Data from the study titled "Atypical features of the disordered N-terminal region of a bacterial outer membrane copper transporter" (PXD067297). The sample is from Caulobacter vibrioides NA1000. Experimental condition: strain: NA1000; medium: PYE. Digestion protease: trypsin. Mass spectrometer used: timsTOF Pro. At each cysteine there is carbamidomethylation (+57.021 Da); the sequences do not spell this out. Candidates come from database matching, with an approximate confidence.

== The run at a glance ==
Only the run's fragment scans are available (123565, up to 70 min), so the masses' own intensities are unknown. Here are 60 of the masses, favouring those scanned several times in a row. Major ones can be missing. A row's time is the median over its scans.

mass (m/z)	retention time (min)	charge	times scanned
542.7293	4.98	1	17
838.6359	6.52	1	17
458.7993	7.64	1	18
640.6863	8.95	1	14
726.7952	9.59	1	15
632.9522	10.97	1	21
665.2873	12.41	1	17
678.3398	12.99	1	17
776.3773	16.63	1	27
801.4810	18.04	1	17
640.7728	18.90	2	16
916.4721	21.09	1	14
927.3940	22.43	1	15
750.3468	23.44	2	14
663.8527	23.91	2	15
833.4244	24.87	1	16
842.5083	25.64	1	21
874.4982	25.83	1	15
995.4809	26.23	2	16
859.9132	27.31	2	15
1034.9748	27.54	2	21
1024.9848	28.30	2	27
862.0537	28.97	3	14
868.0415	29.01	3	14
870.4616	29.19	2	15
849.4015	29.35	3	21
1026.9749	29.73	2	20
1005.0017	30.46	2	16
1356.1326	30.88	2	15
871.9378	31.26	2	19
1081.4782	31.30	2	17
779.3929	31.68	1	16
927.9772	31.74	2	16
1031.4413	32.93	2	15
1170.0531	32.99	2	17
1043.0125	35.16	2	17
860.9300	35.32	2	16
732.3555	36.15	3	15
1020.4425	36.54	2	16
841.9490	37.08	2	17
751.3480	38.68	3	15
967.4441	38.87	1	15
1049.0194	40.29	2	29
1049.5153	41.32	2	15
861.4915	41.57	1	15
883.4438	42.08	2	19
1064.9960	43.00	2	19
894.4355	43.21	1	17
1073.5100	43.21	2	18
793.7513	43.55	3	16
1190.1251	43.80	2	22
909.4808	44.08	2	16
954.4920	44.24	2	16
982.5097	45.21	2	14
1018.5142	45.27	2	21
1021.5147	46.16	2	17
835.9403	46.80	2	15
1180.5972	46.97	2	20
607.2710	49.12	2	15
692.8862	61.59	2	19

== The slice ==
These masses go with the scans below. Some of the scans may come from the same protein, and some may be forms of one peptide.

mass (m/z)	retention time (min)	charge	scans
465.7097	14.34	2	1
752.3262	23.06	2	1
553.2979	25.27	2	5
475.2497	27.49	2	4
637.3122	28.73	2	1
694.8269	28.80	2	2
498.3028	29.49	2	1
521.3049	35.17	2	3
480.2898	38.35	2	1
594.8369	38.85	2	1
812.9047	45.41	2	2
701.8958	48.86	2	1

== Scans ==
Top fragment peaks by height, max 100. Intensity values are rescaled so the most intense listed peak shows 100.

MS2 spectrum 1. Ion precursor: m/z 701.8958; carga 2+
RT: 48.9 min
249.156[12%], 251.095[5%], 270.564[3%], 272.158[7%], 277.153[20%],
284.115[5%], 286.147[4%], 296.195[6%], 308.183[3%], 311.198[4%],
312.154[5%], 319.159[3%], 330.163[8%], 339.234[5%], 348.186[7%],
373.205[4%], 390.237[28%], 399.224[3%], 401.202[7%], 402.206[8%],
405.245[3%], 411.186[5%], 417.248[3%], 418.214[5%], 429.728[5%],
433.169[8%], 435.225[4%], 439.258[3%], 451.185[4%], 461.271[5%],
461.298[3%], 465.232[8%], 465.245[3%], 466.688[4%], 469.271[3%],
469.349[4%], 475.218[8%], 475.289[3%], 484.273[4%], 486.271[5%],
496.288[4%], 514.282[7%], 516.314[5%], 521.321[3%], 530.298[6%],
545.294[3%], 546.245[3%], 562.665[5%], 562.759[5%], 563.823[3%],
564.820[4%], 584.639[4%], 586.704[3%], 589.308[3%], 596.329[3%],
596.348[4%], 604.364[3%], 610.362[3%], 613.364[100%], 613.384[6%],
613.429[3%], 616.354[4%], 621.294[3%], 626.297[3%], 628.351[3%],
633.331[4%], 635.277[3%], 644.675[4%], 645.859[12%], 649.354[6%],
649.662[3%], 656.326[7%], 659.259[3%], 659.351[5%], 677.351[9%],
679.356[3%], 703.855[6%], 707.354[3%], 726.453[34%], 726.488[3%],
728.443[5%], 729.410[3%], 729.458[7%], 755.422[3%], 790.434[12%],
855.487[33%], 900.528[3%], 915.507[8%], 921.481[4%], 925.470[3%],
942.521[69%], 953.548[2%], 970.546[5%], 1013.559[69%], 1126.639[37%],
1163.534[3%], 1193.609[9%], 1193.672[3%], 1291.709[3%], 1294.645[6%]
Identified fragments: 613.36 y_5, 942.52 y_8, 1013.56 y_9, 1126.64 y_10, 726.45 y_6, 855.49 y_7, 390.24 b_3, 277.15 b_2, 790.43 b_7, 249.16 a_2, 677.35 b_6, 330.16 internal SEL, 272.16 internal LAS, 401.20 internal LASE, 649.35 a_6, 530.30 b_5-H2O, 516.31 y_4, 659.35 b_6-H2O, 461.27 b_4, 312.15 internal SEL-H2O, 286.15 y_2-H2O, 435.23 internal YLAS, 596.35 y_5-NH3, 417.25 y_3, 563.82 y_10²⁺
Interpretation: IYLASELPVLER, probability 0.99

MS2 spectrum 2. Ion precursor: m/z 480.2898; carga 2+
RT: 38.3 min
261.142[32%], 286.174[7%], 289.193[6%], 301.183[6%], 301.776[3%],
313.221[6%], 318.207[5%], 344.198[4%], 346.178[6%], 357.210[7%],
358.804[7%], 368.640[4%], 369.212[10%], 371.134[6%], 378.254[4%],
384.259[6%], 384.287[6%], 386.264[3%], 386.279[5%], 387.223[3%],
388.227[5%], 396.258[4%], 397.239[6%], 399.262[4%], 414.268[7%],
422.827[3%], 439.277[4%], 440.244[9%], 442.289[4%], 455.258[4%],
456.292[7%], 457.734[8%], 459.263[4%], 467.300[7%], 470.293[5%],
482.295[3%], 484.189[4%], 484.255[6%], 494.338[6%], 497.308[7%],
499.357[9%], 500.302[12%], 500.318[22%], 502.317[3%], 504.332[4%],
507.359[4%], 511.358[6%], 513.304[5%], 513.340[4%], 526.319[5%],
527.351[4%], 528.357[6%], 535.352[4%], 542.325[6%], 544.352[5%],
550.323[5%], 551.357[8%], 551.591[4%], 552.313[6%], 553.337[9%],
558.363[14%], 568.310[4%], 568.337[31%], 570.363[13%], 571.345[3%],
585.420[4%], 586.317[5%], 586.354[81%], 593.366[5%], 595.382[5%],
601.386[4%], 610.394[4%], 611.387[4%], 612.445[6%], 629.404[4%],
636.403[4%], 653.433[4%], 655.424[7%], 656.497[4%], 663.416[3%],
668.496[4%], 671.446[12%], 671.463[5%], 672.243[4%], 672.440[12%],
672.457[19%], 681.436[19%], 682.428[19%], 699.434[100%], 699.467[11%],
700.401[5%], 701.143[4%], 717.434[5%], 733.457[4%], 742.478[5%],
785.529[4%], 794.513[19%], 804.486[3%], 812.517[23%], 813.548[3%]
Identified fragments: 699.43 b_7, 586.35 b_6, 261.14 y_2, 568.34 b_6-H2O, 812.52 b_8, 794.51 b_8-H2O, 497.31 b_5-H2O, 286.17 internal ATL, 414.27 b_4, 301.18 b_3, 397.24 b_4-NH3, 396.26 b_4-H2O, 387.22 internal ATLT
Interpretation: KATLTALLE, probability 0.95

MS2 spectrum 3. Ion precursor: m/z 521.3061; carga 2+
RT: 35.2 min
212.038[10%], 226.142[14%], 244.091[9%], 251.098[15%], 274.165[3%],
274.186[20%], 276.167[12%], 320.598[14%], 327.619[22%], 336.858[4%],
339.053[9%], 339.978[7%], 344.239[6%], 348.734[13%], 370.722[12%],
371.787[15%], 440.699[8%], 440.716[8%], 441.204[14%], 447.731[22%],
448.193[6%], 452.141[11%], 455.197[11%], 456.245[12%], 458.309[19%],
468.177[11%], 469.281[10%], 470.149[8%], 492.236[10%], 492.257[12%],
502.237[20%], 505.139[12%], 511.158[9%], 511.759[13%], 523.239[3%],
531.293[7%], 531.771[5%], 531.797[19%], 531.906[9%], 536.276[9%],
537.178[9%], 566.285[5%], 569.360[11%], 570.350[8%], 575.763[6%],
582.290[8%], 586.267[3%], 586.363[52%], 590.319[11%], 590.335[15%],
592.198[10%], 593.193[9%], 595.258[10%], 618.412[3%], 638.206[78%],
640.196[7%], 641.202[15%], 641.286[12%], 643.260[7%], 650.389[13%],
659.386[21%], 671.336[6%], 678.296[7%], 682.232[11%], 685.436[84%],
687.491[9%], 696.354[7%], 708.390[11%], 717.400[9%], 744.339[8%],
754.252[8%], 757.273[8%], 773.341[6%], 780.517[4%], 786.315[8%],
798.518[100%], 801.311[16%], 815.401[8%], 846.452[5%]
Identified fragments: 798.52 y_7, 685.44 y_6, 586.36 y_5, 458.31 y_4, 456.25 b_4, 244.09 b_2, 566.29 b_5-H2O
Interpretation: DQIVQGLLR, probability 0.95

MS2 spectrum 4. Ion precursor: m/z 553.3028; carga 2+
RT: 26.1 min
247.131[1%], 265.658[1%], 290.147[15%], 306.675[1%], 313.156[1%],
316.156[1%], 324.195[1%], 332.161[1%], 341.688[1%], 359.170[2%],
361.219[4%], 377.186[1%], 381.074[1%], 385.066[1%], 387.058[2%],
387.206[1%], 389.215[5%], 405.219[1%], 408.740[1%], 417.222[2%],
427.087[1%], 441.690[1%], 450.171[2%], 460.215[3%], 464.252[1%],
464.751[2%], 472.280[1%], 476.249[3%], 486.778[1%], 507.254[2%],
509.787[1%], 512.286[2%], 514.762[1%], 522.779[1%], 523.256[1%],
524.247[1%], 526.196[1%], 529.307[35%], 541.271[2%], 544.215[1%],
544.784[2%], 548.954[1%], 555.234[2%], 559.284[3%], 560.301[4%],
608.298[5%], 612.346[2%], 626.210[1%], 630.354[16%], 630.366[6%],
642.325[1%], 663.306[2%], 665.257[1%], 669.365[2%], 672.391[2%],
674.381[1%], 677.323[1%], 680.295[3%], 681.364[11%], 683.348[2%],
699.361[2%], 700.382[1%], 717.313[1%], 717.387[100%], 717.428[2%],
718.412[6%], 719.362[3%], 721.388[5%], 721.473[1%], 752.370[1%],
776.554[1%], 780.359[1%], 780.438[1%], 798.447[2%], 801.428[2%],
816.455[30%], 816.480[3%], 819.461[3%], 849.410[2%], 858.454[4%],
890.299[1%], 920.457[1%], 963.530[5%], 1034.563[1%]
Identified fragments: 717.39 y_7, 529.31 y_5, 816.46 y_8, 630.35 y_6, 290.15 b_3, 389.22 b_4, 963.53 y_9, 361.22 a_4, 559.28 b_6-H2O, 476.25 b_5, 612.35 y_6-H2O, 798.45 y_8-H2O, 512.29 y_5-NH3, 544.78 prec-NH3²⁺, 1034.56 y_10, 306.68 y_6-H2O²⁺
Interpretation: AAFVSTPSVAR, probability 0.99

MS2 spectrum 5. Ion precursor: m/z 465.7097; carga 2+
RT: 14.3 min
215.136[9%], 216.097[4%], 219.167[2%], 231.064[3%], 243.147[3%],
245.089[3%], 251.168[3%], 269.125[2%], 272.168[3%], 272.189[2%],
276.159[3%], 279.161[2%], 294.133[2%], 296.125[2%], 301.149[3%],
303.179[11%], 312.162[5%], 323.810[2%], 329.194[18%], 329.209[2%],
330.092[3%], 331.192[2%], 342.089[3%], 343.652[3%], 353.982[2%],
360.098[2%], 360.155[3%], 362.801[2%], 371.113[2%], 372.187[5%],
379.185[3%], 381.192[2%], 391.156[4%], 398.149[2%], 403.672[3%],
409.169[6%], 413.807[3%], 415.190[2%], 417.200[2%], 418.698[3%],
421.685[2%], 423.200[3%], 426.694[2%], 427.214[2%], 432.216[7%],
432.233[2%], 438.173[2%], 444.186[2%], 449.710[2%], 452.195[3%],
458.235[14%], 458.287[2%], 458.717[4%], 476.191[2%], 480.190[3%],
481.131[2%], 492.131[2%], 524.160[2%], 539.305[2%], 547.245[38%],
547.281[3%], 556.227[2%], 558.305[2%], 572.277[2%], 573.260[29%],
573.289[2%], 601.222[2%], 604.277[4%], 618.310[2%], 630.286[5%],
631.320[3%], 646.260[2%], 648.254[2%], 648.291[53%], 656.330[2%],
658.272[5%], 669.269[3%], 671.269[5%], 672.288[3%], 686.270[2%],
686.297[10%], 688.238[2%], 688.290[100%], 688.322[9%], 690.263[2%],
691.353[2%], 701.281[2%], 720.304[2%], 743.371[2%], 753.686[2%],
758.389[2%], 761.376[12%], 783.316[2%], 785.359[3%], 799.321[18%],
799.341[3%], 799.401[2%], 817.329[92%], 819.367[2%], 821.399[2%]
Identified fragments: 688.29 y_6, 817.33 y_7, 573.26 y_5, 799.32 y_7-H2O, 329.19 y_3, 458.24 y_4, 215.14 a_2, 409.17 y_7²⁺, 312.16 y_3-NH3, 671.27 y_6-NH3, 272.17 y_2, 556.23 y_5-NH3
Interpretation: LEDDEGPR, probability 0.99

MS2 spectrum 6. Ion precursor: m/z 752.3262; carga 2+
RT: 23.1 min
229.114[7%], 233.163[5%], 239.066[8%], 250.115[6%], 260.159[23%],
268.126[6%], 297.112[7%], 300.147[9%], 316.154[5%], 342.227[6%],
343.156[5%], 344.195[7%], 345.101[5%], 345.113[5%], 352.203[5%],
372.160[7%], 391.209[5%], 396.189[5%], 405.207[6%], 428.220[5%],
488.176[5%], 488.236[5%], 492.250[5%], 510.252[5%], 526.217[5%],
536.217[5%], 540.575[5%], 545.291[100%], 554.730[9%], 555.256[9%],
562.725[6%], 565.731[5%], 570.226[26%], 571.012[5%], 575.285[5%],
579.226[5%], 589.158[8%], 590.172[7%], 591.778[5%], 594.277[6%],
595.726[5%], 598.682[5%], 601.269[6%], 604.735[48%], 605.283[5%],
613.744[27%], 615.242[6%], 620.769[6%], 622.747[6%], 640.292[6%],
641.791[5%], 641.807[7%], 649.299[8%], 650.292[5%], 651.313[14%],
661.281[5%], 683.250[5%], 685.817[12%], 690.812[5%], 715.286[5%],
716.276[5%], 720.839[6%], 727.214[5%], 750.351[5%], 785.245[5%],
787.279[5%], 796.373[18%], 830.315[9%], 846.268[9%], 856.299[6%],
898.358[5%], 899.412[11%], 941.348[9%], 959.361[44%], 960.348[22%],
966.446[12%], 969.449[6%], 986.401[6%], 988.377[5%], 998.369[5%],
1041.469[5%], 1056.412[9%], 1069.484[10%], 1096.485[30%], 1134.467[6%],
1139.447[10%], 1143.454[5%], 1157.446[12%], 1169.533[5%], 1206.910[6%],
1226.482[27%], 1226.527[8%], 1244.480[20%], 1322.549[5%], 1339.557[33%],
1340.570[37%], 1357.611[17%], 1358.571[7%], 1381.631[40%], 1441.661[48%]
Identified fragments: 545.29 y_5, 959.36 b_10, 1340.57 b_14-H2O iso1, 1339.56 b_14-H2O, 1226.48 b_13-H2O, 260.16 y_2, 1244.48 b_13, 1157.45 b_12, 1139.45 b_12-H2O, 941.35 b_10-H2O, 830.32 b_9, 1056.41 b_11, 428.22 b_5, 715.29 b_8, 345.10 internal GGDD
Interpretation: IDAAGGDDDEPTSIQ, probability 0.99

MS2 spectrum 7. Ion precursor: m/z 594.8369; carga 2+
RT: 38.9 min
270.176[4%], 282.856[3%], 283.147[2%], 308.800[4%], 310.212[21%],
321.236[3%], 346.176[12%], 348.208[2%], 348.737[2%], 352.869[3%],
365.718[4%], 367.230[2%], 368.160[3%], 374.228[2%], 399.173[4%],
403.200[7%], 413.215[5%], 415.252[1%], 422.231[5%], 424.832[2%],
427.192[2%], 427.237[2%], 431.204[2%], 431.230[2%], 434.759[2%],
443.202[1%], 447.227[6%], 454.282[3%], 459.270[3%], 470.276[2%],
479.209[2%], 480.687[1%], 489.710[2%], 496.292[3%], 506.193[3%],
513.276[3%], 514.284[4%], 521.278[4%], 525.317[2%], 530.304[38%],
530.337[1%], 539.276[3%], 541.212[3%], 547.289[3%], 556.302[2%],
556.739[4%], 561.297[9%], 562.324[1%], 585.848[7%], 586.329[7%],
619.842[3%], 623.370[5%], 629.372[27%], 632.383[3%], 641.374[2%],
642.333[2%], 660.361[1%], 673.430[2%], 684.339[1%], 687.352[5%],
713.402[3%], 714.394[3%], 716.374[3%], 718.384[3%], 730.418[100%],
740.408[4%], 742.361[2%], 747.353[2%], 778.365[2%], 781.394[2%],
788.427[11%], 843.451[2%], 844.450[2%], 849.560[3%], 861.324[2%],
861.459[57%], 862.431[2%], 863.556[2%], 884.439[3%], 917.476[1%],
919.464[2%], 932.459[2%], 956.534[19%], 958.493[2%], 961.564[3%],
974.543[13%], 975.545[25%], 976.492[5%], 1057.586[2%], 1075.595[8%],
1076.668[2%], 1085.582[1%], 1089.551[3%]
Identified fragments: 730.42 y_6, 861.46 y_7, 530.30 y_4, 629.37 y_5, 310.21 b_3-H2O, 956.53 y_8-H2O, 974.54 y_8, 1075.60 y_9, 586.33 prec-NH3²⁺, 447.23 internal TLMT, 422.23 y_7-H2O²⁺, 365.72 y_6²⁺, 513.28 y_4-NH3, 641.37 b_6-H2O, 431.23 y_7²⁺, 843.45 y_7-H2O, 1057.59 y_9-H2O
Interpretation: LTLMTVQNLR, probability 0.99

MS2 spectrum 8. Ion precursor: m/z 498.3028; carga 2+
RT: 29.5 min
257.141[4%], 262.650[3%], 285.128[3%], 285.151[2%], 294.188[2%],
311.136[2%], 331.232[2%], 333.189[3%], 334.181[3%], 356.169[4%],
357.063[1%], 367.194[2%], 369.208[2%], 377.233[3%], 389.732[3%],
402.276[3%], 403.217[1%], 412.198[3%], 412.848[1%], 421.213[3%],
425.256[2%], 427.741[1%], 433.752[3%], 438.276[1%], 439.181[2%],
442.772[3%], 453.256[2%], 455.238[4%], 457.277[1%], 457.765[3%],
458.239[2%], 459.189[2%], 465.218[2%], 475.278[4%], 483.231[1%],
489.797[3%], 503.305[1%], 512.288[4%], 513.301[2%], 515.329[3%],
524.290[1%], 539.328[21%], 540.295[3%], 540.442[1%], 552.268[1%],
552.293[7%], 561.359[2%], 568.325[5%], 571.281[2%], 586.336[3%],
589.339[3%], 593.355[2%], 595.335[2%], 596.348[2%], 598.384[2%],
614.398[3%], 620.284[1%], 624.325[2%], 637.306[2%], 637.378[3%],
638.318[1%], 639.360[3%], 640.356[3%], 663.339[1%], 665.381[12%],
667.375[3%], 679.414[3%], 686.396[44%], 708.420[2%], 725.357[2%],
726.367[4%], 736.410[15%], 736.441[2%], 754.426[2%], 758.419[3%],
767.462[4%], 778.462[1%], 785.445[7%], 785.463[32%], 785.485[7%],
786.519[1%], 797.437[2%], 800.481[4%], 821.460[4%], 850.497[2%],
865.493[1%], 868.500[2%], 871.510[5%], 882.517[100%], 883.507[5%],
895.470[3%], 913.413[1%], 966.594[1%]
Identified fragments: 882.52 y_8, 686.40 y_6, 785.46 y_7, 539.33 y_5, 665.38 b_6, 552.29 internal PVFHA, 455.24 internal VFHA, 356.17 internal FHA, 402.28 y_4, 333.19 b_6²⁺, 637.38 a_6, 389.73 b_7²⁺, 489.80 prec-NH3²⁺, 331.23 y_3, 425.26 b_8²⁺, 865.49 y_8-NH3, 457.28 b_4, 778.46 b_7
Interpretation: IPVFHALAK, probability 0.99

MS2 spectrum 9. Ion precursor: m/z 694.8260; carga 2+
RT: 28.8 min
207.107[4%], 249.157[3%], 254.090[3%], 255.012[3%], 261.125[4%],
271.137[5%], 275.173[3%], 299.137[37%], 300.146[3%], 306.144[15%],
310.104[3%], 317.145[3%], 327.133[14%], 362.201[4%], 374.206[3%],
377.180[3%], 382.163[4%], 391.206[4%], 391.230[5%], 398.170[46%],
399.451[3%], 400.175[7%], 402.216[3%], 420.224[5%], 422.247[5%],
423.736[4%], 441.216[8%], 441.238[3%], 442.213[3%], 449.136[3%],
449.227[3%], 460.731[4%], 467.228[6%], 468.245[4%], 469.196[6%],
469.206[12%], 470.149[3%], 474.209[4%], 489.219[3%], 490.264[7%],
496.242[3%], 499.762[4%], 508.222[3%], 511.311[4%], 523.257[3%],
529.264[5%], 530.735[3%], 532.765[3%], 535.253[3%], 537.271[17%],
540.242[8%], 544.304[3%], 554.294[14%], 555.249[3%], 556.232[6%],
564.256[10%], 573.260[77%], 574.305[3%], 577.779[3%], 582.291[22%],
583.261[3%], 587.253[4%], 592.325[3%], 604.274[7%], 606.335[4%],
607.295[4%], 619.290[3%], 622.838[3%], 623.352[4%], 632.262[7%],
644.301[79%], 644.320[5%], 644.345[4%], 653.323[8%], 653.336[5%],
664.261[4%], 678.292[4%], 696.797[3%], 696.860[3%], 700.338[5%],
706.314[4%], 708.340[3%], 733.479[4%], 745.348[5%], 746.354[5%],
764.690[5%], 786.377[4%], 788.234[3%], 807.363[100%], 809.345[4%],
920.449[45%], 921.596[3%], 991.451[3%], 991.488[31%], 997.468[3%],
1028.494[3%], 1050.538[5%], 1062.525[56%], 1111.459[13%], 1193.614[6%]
Identified fragments: 807.36 y_7, 644.30 y_6, 573.26 y_5, 1062.53 y_10, 398.17 b_3, 920.45 y_8, 299.14 a_2, 991.49 y_9, 582.29 b_5, 306.14 internal YAA, 554.29 a_5, 327.13 b_2, 469.21 b_4, 556.23 y_5-NH3, 745.35 b_6, 460.73 y_8²⁺, 555.25 y_5-H2O, 496.24 y_9²⁺, 523.26 y_10-NH3²⁺
Interpretation: YYAALYAPADRD, probability 0.99

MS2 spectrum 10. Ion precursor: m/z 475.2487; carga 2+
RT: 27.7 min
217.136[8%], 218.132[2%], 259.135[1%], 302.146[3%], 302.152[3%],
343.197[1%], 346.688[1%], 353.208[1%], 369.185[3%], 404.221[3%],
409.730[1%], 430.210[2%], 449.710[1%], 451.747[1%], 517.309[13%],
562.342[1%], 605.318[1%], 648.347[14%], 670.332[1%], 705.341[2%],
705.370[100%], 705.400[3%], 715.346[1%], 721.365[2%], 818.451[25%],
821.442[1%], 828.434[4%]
Identified fragments: 705.37 y_6, 818.45 y_7, 648.35 y_5, 517.31 y_4, 217.14 a_2, 404.22 y_3, 302.15 b_3, 430.21 internal GMIQ, 343.20 internal IQT, 259.14 y_2-NH3, 409.73 y_7²⁺
Interpretation: MIGMIQTR, probability 0.99

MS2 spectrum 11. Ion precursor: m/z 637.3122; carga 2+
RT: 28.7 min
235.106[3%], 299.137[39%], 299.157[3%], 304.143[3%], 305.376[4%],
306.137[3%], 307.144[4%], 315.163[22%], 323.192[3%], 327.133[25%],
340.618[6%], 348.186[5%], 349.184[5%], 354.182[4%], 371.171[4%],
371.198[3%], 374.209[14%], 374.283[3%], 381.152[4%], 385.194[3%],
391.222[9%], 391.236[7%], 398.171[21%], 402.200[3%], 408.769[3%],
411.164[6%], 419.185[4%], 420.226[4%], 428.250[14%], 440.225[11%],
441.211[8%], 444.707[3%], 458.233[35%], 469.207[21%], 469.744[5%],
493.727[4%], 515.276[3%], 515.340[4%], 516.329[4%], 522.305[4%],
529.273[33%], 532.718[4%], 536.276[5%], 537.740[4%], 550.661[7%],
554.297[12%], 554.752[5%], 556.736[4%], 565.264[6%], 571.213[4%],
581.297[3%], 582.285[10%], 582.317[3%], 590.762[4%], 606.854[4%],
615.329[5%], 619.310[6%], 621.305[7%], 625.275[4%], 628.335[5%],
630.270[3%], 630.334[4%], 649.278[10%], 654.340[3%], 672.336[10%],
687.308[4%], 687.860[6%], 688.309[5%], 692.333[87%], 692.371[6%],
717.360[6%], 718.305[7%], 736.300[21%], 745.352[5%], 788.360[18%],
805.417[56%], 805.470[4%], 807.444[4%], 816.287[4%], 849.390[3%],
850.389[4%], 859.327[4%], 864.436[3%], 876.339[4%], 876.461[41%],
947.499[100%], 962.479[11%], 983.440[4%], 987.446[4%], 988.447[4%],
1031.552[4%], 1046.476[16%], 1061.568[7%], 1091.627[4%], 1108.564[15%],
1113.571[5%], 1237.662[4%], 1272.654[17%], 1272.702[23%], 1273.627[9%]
Compared with scan 9, the neutral mass is about 115.03 Da lighter. Shared peaks include that scan's b_2, b_3, b_4, b_5 and b_6. Moved by the same mass: scan 9's y_5 to 458.23 (y_4 here), y_6 to 529.27 (y_5 here), y_7 to 692.33 (y_6 here), y_8 to 805.42 (y_7 here), y_9 to 876.46 (y_8 here).
Identified fragments: 947.50 y_9, 692.33 y_6, 805.42 y_7, 876.46 y_8, 299.14 a_2, 458.23 y_4, 529.27 y_5, 327.13 b_2, 398.17 b_3, 469.21 b_4, 554.30 a_5, 440.23 y_4-H2O, 582.29 b_5, 441.21 y_4-NH3, 717.36 a_6, 745.35 b_6, 235.11 internal YA
Interpretation: YYAALYAPADR, probability 0.99

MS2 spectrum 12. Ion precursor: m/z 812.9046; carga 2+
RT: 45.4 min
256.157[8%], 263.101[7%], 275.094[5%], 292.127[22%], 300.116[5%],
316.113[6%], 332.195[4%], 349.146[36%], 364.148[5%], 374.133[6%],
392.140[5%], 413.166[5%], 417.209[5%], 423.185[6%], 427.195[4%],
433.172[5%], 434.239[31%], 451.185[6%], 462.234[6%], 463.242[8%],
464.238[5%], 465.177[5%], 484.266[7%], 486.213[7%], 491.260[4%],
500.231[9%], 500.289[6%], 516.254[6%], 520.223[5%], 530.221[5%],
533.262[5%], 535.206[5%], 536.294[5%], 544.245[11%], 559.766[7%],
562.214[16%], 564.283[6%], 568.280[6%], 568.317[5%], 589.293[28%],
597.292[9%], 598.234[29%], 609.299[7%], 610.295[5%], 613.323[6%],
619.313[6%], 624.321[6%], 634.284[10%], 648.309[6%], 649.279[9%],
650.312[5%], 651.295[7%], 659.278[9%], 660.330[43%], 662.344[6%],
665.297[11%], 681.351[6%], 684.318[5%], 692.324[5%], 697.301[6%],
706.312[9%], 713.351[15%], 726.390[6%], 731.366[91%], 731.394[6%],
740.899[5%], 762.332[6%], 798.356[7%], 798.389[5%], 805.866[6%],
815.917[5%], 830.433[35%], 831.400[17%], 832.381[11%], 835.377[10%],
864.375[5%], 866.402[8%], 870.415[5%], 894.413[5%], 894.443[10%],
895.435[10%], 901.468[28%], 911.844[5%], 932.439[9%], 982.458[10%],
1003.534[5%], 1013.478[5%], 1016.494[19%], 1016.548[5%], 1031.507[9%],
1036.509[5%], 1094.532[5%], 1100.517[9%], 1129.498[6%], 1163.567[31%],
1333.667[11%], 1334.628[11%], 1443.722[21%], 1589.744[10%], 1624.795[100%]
Identified fragments: 1624.80 prec, 731.37 y_7, 660.33 y_6, 349.15 b_3, 830.43 y_8, 1163.57 y_11, 434.24 a_4, 901.47 y_9, 589.29 y_5, 292.13 b_2, 1443.72 y_14-H2O, 1016.49 y_10, 713.35 y_7-H2O, 1333.67 y_13, 894.44 b_8, 706.31 b_6-H2O, 500.23 y_10-NH3²⁺, 609.30 b_5, 462.23 b_4, 1036.51 b_10
Interpretation: YQGLFDAVAAGDLER, probability 0.99

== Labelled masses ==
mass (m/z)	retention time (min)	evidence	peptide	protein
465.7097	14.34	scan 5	LEDDEGPR	GntR-family transcriptional regulator (A0A0H3C8C4)
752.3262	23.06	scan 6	IDAAGGDDDEPTSIQ	Lon endopeptidase-related protein (A0A0H3C586)
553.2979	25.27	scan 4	AAFVSTPSVAR	GntR-family transcriptional regulator (A0A0H3C8C4)
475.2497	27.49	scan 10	MIGMIQTR	Lon endopeptidase-related protein (A0A0H3C586)
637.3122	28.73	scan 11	YYAALYAPADR	GntR-family transcriptional regulator (A0A0H3C8C4)
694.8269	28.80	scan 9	YYAALYAPADRD	GntR-family transcriptional regulator (A0A0H3C8C4)
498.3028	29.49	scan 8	IPVFHALAK	GntR-family transcriptional regulator (A0A0H3C8C4)
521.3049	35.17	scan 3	DQIVQGLLR	GntR-family transcriptional regulator (A0A0H3C8C4)
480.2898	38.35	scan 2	KATLTALLE	Lon endopeptidase-related protein (A0A0H3C586)
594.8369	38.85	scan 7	LTLMTVQNLR	GntR-family transcriptional regulator (A0A0H3C8C4)
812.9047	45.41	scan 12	YQGLFDAVAAGDLER	GntR-family transcriptional regulator (A0A0H3C8C4)
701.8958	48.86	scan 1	IYLASELPVLER	GntR-family transcriptional regulator (A0A0H3C8C4)

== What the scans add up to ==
- Scans 1, 3, 4, 5, 7, 8, 9, 11 and 12: 9 peptides of GntR-family transcriptional regulator (CCNA_01854, A0A0H3C8C4). These scans cover residues 18-26, 45-53, 67-77, 115-122, 131-152, 158-169 and 176-190 of its 221 residues.
- Scans 2, 6 and 10: 3 peptides of Lon endopeptidase-related protein (CCNA_00108, A0A0H3C586). These scans cover residues 53-60 and 202-225 of its 225 residues.